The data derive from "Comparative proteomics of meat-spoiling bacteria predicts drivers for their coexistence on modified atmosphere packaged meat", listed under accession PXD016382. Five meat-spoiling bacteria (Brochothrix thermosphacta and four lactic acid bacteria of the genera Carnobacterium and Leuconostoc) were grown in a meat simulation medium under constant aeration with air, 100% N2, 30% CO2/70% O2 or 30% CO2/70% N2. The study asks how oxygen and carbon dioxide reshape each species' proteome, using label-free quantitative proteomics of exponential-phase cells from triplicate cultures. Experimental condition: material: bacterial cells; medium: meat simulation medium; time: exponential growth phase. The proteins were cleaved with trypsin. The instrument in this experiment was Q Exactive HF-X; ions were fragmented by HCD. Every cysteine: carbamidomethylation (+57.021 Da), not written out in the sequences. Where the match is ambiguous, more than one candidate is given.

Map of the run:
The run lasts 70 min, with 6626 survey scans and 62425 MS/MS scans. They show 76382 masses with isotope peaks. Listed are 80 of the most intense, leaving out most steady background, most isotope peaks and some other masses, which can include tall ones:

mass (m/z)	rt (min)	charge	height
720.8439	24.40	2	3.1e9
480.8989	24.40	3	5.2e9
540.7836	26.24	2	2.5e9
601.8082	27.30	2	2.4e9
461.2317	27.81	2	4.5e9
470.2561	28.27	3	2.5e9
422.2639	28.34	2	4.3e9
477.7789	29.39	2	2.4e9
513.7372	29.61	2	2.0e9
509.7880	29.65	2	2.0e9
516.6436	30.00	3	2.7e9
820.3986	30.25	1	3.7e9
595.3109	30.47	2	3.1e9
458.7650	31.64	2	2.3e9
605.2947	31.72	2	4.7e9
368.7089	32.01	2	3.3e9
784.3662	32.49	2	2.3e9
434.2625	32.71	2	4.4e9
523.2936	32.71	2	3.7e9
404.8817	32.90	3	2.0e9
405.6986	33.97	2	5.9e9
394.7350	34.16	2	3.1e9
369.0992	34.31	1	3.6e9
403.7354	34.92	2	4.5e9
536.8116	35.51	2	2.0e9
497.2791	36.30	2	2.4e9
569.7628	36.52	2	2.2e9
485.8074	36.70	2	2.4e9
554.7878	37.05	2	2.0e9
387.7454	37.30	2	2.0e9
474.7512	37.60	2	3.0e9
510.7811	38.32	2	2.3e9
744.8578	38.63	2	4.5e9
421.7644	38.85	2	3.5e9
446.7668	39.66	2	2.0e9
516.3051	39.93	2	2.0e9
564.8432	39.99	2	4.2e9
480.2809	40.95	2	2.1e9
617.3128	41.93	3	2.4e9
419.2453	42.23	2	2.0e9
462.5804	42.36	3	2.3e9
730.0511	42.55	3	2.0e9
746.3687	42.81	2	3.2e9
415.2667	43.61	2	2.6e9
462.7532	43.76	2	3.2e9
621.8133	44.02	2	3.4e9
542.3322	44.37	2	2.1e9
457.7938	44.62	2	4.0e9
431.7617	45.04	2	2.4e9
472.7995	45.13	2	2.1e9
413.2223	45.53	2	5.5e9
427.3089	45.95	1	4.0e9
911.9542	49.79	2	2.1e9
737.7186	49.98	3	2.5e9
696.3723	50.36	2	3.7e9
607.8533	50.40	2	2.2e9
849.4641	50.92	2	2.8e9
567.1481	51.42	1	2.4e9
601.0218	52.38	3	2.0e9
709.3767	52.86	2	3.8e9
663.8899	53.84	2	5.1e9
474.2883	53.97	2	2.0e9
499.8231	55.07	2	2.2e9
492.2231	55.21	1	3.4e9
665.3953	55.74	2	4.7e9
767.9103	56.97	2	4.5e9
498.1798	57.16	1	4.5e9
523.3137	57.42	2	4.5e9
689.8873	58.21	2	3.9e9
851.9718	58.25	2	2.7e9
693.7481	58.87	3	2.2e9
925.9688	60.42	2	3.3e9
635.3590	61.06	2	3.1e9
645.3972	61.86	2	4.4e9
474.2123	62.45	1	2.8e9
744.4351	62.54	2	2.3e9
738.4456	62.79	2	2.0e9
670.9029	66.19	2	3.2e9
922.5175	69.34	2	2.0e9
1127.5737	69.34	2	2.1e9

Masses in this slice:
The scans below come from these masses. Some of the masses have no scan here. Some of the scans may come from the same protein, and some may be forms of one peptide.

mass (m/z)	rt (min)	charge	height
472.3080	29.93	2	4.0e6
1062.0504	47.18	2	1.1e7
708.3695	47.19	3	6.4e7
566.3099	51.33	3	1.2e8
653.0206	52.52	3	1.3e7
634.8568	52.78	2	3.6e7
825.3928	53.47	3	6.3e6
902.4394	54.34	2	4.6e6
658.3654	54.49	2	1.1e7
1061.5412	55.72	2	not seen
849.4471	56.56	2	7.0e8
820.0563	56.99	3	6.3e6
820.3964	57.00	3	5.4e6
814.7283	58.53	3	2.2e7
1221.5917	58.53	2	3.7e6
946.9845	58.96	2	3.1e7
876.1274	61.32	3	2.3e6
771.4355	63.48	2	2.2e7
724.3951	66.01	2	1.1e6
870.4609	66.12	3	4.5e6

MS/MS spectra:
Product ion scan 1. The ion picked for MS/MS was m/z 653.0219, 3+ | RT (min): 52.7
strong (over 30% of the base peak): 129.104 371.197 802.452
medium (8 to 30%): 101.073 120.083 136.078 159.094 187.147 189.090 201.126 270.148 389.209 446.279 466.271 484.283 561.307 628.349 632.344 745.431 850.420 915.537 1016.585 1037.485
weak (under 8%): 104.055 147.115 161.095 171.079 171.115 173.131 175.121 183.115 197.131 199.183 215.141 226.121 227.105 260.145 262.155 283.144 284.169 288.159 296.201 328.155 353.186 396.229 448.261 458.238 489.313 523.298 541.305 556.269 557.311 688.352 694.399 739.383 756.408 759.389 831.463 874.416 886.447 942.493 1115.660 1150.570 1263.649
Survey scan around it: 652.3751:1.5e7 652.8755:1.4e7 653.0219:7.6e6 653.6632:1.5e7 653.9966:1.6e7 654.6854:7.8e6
Matched peaks: 371.20: y_7-H2O 2+; 129.10: y_1-H2O; 1037.49: y_9; 101.07: imm(Q); 136.08: imm(Y); 1150.57: y_10; 147.12: y_1; 874.42: y_8; 759.39: y_7; 171.12: b_2; 104.06: imm(M); 694.40: b_7; 1263.65: y_11; 688.35: y_6
Best match: LGQGPQIIIYDASM[+15.9949]VAHK (confidence 90%)
Protein: M42 family metallopeptidase (RAK27_07355, A0AAW9JV50)
Probably co-isolated: STVTIGLADALSR (2+), giving 175.12: y_1; 189.09: b_2; 262.16: y_2; 288.16: b_3; 389.21: b_4; 446.28: y_4; 561.31: y_5; 632.34: y_6; 745.43: y_7; 802.45: y_8; 915.54: y_9; 1016.59: y_10; 1115.66: y_11

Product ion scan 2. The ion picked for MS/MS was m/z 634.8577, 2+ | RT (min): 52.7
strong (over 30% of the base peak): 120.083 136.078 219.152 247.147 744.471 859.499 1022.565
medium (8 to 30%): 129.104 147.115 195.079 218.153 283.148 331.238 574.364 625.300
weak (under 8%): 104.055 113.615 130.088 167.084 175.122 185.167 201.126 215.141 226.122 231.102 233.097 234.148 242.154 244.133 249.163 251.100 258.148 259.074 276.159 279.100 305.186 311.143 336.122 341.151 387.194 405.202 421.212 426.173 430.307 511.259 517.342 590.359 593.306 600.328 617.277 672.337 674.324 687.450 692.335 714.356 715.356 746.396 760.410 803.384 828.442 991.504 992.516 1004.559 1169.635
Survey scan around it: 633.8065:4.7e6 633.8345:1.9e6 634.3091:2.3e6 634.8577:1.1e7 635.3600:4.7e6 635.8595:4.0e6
Matched peaks: 219.15: a_2; 120.08: imm(F); 1022.57: y_10; 247.15: b_2; 136.08: imm(Y); 859.50: y_9; 744.47: y_8; 574.36: y_6; 129.10: y_1-H2O; 147.12: y_1; 283.15: int(FY-CO); 331.24: y_3; 218.15: y_2; 1169.64: y_11; 130.09: y_1-NH3; 687.45: y_7; 279.10: int(YD); 426.17: int(FYD); 336.12: int(YDG); 430.31: y_4; 517.34: y_5; 311.14: int(FY); 226.12: int(GSV-H2O); 1004.56: y_10-H2O; 201.13: y_2-NH3; 258.15: int(LGS); 244.13: int(GSV)
Best match: VFYDGLGSVIAK (confidence 99%)
Protein: M42 family metallopeptidase (RAK27_07355, A0AAW9JV50)

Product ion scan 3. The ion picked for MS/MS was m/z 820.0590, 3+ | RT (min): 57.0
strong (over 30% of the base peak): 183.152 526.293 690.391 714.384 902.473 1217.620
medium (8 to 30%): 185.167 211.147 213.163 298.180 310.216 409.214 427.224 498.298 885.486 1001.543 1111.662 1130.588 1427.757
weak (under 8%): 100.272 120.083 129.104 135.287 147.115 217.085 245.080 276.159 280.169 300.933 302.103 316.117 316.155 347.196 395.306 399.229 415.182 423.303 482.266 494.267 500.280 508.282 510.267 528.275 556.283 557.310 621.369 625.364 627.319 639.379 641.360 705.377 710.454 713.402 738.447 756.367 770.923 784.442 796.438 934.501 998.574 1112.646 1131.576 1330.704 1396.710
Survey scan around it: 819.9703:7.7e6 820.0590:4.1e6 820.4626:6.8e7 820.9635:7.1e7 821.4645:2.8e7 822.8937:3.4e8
Matched peaks: 129.10: y_1-H2O; 147.12: y_1; 217.09: a_2; 796.44: y_6; 245.08: b_2; 120.08: imm(F); 316.12: b_3
Best match: DEAM[+15.9949]EWGVKPGDMVTPYIEFK (confidence 25%) or DEAMEWGVKPGDM[+15.9949]VTPYIEFK (confidence 20%)
Too few site-determining ions to place the modification firmly.
Protein: M42 family metallopeptidase (RAK27_07355, A0AAW9JV50), if the peptide is right

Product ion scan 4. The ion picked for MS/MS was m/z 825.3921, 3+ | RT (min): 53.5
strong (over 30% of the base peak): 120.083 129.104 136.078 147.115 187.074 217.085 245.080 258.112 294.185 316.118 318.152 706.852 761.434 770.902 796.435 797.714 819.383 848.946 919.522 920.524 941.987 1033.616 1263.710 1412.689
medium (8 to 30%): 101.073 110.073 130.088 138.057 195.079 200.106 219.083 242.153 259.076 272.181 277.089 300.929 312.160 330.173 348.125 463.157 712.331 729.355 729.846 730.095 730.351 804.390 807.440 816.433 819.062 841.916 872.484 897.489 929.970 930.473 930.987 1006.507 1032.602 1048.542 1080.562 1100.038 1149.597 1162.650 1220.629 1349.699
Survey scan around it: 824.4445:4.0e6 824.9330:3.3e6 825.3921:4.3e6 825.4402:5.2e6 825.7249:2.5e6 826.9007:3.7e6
Matched peaks: 129.10: y_1-H2O; 316.12: b_3; 136.08: imm(Y); 245.08: b_2; 706.85: y_12 2+; 796.44: y_6; 217.09: a_2; 848.95: y_15 2+; 941.99: y_16 2+; 147.12: y_1; 120.08: imm(F); 1412.69: y_12; 819.38: p-H2O 3+; 770.90: y_13 2+; 294.19: y_2; 1006.51: y_17 2+; 463.16: b_4; 897.49: y_7; 130.09: y_1-NH3; 348.13: int(EAM[+15.9949])
Best match: DEAM[+15.9949]EWGVKPGDM[+15.9949]VTPYIEFK (confidence 99%)
Protein: M42 family metallopeptidase (RAK27_07355, A0AAW9JV50)
Probably co-isolated: DAAQTEIGTITDTIAK (2+), giving 187.07: b_2; 258.11: b_3; 729.36: b_7; 919.52: y_9; 1032.60: y_10

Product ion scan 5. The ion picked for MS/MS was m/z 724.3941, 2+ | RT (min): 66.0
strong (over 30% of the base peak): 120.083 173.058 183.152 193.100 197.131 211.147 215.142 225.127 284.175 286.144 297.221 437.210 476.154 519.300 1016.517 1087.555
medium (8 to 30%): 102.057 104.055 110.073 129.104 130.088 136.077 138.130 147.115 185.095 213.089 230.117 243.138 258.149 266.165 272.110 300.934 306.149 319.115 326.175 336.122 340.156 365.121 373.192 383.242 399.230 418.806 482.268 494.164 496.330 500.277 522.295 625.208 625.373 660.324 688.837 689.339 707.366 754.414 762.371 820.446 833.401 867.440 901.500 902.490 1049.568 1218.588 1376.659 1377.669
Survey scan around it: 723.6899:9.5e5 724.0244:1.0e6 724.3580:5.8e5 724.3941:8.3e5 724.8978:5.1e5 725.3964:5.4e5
Matched peaks: 519.30: y_4; 286.14: b_2; 120.08: imm(F); 173.06: b_1; 707.37: y_6; 147.12: y_1; 399.23: b_3; 820.45: y_7; 1049.57: y_9; 104.06: imm(M); 482.27: b_4-H2O; 500.28: b_4; 129.10: y_1-H2O; 102.06: imm(E); 130.09: y_1-NH3; 258.15: a_2; 373.19: int(PFQ)
Best match: [+43.0058]-ELLTQLGMPFQK (confidence 90%)
Protein: Large ribosomal subunit protein uL5 (rplE, A0AAW9KBD3)

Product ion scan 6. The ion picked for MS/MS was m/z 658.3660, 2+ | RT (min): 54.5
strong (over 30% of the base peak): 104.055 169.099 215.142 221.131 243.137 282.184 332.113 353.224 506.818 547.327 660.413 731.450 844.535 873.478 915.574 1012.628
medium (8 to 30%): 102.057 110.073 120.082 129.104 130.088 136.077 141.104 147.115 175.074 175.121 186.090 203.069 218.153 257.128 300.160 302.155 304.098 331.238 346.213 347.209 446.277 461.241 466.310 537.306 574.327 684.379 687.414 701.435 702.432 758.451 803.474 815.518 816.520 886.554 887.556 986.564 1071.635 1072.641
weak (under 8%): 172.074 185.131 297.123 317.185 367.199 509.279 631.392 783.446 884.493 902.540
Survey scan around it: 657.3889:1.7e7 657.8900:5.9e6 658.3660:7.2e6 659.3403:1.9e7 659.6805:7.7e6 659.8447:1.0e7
Matched peaks: 1012.63: y_10; 731.45: y_7; 506.82: y_10 2+; 104.06: imm(M); 660.41: y_6; 844.54: y_8; 547.33: y_5; 282.18: int(PAL); 353.22: int(PALA); 915.57: y_9; 446.28: y_4; 466.31: int(PALAI); 347.21: y_3; 304.10: b_3; 175.12: y_1
Best match: N[+0.9840]GMPALAITVATR (confidence 90%)
Protein: M42 family metallopeptidase (RAK27_07355, A0AAW9JV50)

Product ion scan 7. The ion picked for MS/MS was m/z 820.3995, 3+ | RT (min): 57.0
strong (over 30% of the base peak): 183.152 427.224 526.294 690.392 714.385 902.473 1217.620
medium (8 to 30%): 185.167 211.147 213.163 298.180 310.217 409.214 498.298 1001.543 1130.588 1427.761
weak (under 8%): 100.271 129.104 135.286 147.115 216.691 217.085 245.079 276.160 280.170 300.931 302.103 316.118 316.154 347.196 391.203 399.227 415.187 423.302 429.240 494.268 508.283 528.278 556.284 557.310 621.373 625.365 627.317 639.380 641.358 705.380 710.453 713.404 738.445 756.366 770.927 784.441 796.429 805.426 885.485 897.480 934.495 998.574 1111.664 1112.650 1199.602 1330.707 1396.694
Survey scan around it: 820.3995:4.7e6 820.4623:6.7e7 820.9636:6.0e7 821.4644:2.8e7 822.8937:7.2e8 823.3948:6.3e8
Matched peaks: 129.10: y_1-H2O; 217.09: a_2; 147.12: y_1; 796.43: y_6; 245.08: b_2; 316.12: b_3; 897.48: y_7; 1396.69: y_12
Best match: DEAM[+15.9949]EWGVKPGDMVTPYIEFK selected as M+1 (confidence 30%)
Protein: M42 family metallopeptidase (RAK27_07355, A0AAW9JV50), if the peptide is right

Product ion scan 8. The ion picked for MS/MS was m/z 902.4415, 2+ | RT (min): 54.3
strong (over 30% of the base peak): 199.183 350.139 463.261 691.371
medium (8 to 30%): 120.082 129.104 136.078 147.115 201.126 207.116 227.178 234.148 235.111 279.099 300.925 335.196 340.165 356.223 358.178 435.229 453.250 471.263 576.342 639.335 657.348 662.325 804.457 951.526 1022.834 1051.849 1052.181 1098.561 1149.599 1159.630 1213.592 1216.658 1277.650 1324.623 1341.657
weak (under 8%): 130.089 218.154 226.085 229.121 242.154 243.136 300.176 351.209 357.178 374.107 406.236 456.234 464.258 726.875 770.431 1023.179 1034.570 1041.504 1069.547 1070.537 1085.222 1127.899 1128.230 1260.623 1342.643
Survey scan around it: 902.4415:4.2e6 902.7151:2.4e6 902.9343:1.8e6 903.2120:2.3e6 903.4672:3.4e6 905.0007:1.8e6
Matched peaks: 350.14: b_3; 463.26: y_5; 691.37: y_7; 1213.59: y_11; 207.12: a_2; 576.34: y_6; 201.13: int(DI-CO); 235.11: b_2; 951.53: y_9; 136.08: imm(Y); 1341.66: y_12; 1149.60: y_11-CH4SO; 804.46: y_8; 147.12: y_1; 129.10: y_1-H2O; 335.20: y_3; 1098.56: y_10; 1324.62: y_12-NH3; 234.15: y_2; 120.08: imm(F); 279.10: int(YD); 1277.65: y_12-CH4SO; 662.33: y_12-H2O 2+; 229.12: int(DI); 242.15: int(IQ); 1034.57: y_10-CH4SO; 406.24: y_4; 130.09: y_1-NH3
Best match: AYDIQDM[+15.9949]FIDIGATSK (confidence 99%)
Protein: M42 family metallopeptidase (RAK27_07355, A0AAW9JV50)

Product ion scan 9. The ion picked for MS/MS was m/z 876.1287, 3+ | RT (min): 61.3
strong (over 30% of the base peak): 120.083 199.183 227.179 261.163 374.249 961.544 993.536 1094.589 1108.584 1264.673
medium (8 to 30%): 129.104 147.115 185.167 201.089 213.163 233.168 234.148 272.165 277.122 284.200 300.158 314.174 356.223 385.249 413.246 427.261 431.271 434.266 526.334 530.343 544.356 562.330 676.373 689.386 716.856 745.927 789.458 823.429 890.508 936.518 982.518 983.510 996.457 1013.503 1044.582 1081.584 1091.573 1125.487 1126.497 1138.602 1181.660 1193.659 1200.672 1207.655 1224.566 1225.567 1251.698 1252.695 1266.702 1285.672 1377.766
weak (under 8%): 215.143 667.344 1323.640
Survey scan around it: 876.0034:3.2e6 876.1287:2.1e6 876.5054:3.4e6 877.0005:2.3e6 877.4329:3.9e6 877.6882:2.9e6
Matched peaks: 120.08: imm(F); 993.54: y_9; 1094.59: y_10; 823.43: y_7; 1138.60: b_11; 1193.66: y_11; 147.12: y_1; 982.52: b_9; 129.10: y_1-H2O; 185.17: a_2; 431.27: b_4; 1285.67: b_12; 213.16: b_2; 1081.58: b_10; 936.52: y_8; 716.86: b_13 2+; 272.17: int(TGI)
Best match: VLFAGHLDEVGFM[+15.9949]VTGITEEGFLK selected as M+1 (confidence 99%)
Protein: M42 family metallopeptidase (RAK27_07355, A0AAW9JV50)

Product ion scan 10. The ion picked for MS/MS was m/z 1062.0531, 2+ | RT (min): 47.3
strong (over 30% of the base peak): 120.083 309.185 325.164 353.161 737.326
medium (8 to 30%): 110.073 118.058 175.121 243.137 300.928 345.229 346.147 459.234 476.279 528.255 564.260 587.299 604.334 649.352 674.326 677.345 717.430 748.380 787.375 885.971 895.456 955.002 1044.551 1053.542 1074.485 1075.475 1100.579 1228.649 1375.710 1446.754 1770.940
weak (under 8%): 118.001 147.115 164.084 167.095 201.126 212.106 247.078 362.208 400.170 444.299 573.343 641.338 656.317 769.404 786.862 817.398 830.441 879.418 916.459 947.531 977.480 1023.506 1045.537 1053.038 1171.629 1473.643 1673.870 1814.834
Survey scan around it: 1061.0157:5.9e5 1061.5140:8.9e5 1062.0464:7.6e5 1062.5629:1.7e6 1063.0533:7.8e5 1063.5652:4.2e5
Matched peaks: 353.16: b_4; 120.08: imm(F); 325.16: a_4; 1770.94: y_17; 1446.75: y_14; 1375.71: y_13; 1053.54: p-NH3 2+; 1228.65: y_12; 677.35: b_7; 885.97: y_17 2+; 748.38: b_8; 895.46: b_9; 1100.58: y_10; 175.12: y_1; 564.26: b_6; 649.35: a_7; 110.07: imm(H); 345.23: y_3; 212.11: int(PN); 444.30: y_4; 573.34: y_5; 1053.04: p-H2O 2+; 830.44: y_7; 1171.63: y_11; 1673.87: y_16; 1023.51: b_11
Best match: ASGHPNIAFGAGNVQEEVGLR (confidence 99%)
Protein: M42 family metallopeptidase (RAK27_07355, A0AAW9JV50)

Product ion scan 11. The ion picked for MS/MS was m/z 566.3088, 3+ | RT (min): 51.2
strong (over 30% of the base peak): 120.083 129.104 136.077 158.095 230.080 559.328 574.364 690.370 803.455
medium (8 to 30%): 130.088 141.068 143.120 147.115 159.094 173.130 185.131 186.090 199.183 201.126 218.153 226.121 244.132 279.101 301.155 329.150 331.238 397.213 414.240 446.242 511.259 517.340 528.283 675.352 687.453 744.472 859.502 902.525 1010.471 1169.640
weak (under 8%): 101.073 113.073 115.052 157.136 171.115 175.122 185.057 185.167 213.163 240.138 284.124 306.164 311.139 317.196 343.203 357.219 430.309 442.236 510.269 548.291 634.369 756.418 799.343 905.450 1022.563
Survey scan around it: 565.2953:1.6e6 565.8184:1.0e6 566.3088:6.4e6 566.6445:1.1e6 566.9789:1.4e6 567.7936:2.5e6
Relative to scan 2, this peptide measures about 428.20 Da heavier. Recurring here: scan 2's y_4, y_5, y_6, y_7, y_8, y_9, y_10 and y_11. Moved by the same mass: that scan's b_2 to 675.35 (b_6 here).
Matched peaks: 574.36: y_6; 136.08: imm(Y); 158.10: a_2; 120.08: imm(F); 129.10: y_1-H2O; 744.47: y_8; 218.15: y_2; 859.50: y_9; 244.13: int(DK); 147.12: y_1; 186.09: b_2; 331.24: y_3; 143.12: int(GL-CO); 675.35: b_6; 1010.47: b_9; 687.45: y_7; 517.34: y_5; 528.28: b_5; 414.24: int(ADKV); 279.10: int(YD); 130.09: y_1-NH3; 185.13: int(IA); 511.26: b_5-NH3; 201.13: y_2-NH3; 1169.64: y_11; 357.22: int(LGSV); 430.31: y_4; 171.12: int(GL); 185.17: int(VI-CO); 1022.56: y_10; 510.27: b_5-H2O; 756.42: y_14 2+; 157.14: int(IA-CO); 343.20: int(DKV); 213.16: int(VI)
Best match: NADKVFYDGLGSVIAK (confidence 99%)
Protein: M42 family metallopeptidase (RAK27_07355, A0AAW9JV50)

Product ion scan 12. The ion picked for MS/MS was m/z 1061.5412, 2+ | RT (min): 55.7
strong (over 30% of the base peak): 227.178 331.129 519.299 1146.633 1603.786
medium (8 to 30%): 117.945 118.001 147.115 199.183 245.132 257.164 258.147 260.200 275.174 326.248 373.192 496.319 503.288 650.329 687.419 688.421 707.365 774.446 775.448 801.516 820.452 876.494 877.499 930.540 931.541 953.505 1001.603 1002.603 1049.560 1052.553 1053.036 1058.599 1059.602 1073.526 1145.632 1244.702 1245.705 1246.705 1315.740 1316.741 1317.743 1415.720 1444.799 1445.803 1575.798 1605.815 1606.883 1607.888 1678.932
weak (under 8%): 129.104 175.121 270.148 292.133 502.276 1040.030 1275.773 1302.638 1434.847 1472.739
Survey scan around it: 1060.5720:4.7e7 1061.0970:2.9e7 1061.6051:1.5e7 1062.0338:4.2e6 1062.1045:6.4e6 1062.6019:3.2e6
Relative to scan 5, this peptide measures about 674.29 Da heavier. Shared peaks include that scan's y_1, y_4, y_6, y_7 and y_9. Shifted by that mass: scan 5's b_3 to 1073.53 (b_9 here).
Matched peaks: 519.30: y_4; 1603.79: b_14; 373.19: int(PFQ); 707.37: y_6; 1053.04: p-NH3 2+; 953.51: y_16 2+; 275.17: y_2; 258.15: y_2-NH3; 147.12: y_1; 257.16: y_2-H2O; 1049.56: y_9; 1073.53: b_9; 820.45: y_7; 1415.72: b_12; 1575.80: a_14; 1302.64: b_11; 129.10: y_1-H2O; 502.28: y_4-NH3; 1472.74: b_13
Best match: TDEESRELLTQLGMPFQK (confidence 90%)
Protein: Large ribosomal subunit protein uL5 (rplE, A0AAW9KBD3)

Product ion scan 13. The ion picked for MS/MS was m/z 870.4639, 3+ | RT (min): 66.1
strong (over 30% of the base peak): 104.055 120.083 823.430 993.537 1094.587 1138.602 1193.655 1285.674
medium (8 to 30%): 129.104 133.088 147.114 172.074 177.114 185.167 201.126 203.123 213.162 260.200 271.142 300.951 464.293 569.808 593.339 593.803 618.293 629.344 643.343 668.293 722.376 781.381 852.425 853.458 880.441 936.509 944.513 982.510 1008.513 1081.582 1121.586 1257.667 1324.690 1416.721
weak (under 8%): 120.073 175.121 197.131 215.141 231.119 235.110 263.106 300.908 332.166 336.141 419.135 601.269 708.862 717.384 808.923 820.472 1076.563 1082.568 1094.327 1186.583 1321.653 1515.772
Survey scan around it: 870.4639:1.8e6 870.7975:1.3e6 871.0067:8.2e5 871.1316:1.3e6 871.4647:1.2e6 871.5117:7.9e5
Matched peaks: 120.08: imm(F); 1094.59: y_10; 993.54: y_9; 1138.60: b_11; 823.43: y_7; 1285.67: b_12; 104.06: imm(M); 1193.66: y_11; 1416.72: b_13; 643.34: b_12 2+; 464.29: y_4; 936.51: y_8; 1081.58: b_10; 722.38: y_6; 593.34: y_5; 982.51: b_9; 569.81: b_11 2+; 201.13: int(VT); 213.16: b_2; 147.11: y_1; 185.17: a_2; 260.20: y_2; 129.10: y_1-H2O; 1324.69: y_12; 203.12: int(MV-CO); 1515.77: b_14; 197.13: int(IT-H2O); 215.14: int(IT); 708.86: b_13 2+; 336.14: int(GFM); 332.17: int(MVT); 231.12: int(MV); 808.92: b_15 2+
Best match: VLFAGHLDEVGFMVTGITEEGFLK (confidence 99%)
Protein: M42 family metallopeptidase (RAK27_07355, A0AAW9JV50)
Probably co-isolated: GNVFEAIQVLSQM[+15.9949]MR (2+), giving 172.07: b_2; 175.12: y_1; 271.14: b_3; 618.29: b_6; 668.29: y_5; 781.38: y_6; 1008.51: y_8

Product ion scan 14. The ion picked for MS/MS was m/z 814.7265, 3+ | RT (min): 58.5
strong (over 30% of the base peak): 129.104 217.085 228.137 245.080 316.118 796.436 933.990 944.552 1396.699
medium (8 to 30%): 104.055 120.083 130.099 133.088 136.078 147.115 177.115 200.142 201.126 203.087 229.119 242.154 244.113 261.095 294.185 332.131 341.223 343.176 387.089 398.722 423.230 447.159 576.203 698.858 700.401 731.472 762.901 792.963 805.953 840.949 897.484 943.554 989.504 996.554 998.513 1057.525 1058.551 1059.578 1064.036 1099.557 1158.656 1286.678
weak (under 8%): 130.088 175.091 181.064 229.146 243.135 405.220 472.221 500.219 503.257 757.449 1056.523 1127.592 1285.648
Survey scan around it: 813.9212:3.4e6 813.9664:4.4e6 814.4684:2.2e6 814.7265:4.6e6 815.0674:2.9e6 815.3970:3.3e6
Relative to scan 4, this peptide measures about 32.00 Da lighter. Shared peaks include that scan's b_2, b_3, y_1, y_2, y_6 and y_7.
Matched peaks: 316.12: b_3; 245.08: b_2; 129.10: y_1-H2O; 796.44: y_6; 1396.70: y_12; 217.09: a_2; 933.99: y_16 2+; 294.19: y_2; 897.48: y_7; 762.90: y_13 2+; 998.51: y_17 2+; 840.95: y_15 2+; 201.13: int(VT); 147.12: y_1; 447.16: b_4; 1099.56: y_19 2+; 136.08: imm(Y); 1064.04: y_18 2+; 576.20: b_5; 120.08: imm(F); 104.06: imm(M); 423.23: y_3; 261.10: int(ME); 698.86: y_12 2+; 203.09: int(AM); 398.72: y_6 2+; 332.13: int(EAM); 996.55: y_8; 244.11: int(WG); 989.50: y_17-H2O 2+; 175.09: int(AM-CO); 1127.59: y_9; 130.09: y_1-NH3; 503.26: int(PYIE); 405.22: y_3-H2O; 243.14: int(IE)
Best match: DEAMEWGVKPGDMVTPYIEFK (confidence 99%)
Protein: M42 family metallopeptidase (RAK27_07355, A0AAW9JV50)

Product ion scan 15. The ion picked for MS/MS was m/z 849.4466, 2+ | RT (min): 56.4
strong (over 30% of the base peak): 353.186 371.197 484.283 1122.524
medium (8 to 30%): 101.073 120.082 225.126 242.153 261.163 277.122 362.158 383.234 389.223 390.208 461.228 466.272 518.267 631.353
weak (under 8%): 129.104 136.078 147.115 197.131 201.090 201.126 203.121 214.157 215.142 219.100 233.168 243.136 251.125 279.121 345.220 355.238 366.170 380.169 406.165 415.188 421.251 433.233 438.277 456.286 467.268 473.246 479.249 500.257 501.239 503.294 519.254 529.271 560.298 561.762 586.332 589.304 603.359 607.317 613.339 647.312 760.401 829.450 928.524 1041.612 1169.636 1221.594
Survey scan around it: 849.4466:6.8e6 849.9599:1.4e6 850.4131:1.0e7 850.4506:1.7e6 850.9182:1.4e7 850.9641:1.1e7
Matched peaks: none
Best match: no peptide assigned

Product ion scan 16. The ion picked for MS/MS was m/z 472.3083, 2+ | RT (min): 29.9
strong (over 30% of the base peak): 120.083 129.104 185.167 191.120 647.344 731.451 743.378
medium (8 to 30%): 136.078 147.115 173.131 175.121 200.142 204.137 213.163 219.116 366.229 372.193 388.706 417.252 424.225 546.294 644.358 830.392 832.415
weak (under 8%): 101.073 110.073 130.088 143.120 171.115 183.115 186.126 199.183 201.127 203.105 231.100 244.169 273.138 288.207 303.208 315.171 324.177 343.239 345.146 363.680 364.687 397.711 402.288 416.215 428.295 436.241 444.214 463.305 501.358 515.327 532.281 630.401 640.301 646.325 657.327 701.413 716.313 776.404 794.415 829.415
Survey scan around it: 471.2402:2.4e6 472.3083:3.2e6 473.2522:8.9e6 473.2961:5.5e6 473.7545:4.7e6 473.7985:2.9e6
Matched peaks: 731.45: y_6; 185.17: a_2; 175.12: y_1; 366.23: y_6 2+; 213.16: b_2; 501.36: y_4; 630.40: y_5; 463.31: p-H2O 2+; 402.29: y_3
Best match: LVTEVVKR (confidence 80%)
Protein: M42 family metallopeptidase (RAK27_07355, A0AAW9JV50), if the peptide is right

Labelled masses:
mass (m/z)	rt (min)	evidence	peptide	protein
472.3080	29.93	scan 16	LVTEVVKR (uncertain)	M42 family metallopeptidase (A0AAW9JV50), if the peptide is right
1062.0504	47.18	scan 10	ASGHPNIAFGAGNVQEEVGLR	M42 family metallopeptidase (A0AAW9JV50)
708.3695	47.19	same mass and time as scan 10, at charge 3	ASGHPNIAFGAGNVQEEVGLR	M42 family metallopeptidase (A0AAW9JV50)
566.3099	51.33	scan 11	NADKVFYDGLGSVIAK	M42 family metallopeptidase (A0AAW9JV50)
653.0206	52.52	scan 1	LGQGPQIIIYDASM[+15.9949]VAHK	M42 family metallopeptidase (A0AAW9JV50)
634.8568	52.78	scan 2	VFYDGLGSVIAK	M42 family metallopeptidase (A0AAW9JV50)
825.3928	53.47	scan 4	DEAM[+15.9949]EWGVKPGDM[+15.9949]VTPYIEFK	M42 family metallopeptidase (A0AAW9JV50)
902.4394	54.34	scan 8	AYDIQDM[+15.9949]FIDIGATSK	M42 family metallopeptidase (A0AAW9JV50)
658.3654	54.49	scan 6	N[+0.9840]GMPALAITVATR	M42 family metallopeptidase (A0AAW9JV50)
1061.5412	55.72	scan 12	TDEESRELLTQLGMPFQK	rplE
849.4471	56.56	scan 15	no label	-
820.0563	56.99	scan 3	DEAM[+15.9949]EWGVKPGDMVTPYIEFK (only a guess)	M42 family metallopeptidase (A0AAW9JV50), if the peptide is right
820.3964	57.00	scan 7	DEAM[+15.9949]EWGVKPGDMVTPYIEFK selected as M+1 (only a guess)	M42 family metallopeptidase (A0AAW9JV50), if the peptide is right
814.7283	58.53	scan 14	DEAMEWGVKPGDMVTPYIEFK	M42 family metallopeptidase (A0AAW9JV50)
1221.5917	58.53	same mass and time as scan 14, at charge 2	DEAMEWGVKPGDMVTPYIEFK	M42 family metallopeptidase (A0AAW9JV50)
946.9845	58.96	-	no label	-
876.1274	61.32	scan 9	VLFAGHLDEVGFM[+15.9949]VTGITEEGFLK selected as M+1	M42 family metallopeptidase (A0AAW9JV50)
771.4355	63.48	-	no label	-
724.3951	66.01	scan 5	[+43.0058]-ELLTQLGMPFQK	rplE
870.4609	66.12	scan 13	VLFAGHLDEVGFMVTGITEEGFLK	M42 family metallopeptidase (A0AAW9JV50)

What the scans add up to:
- Scans 1, 2, 4, 6, 8, 9, 10, 11, 13 and 14: 8 peptides of M42 family metallopeptidase (RAK27_07355, A0AAW9JV50). These scans cover residues 36-51, 61-84, 131-167, 198-218, 255-272 and 309-321 of its 360 residues. Scans 3, 7 and 16 may belong here too.
- Scans 5 and 12: 2 peptides of Large ribosomal subunit protein uL5 (rplE, A0AAW9KBD3). These scans cover residues 162-179 of its 179 residues.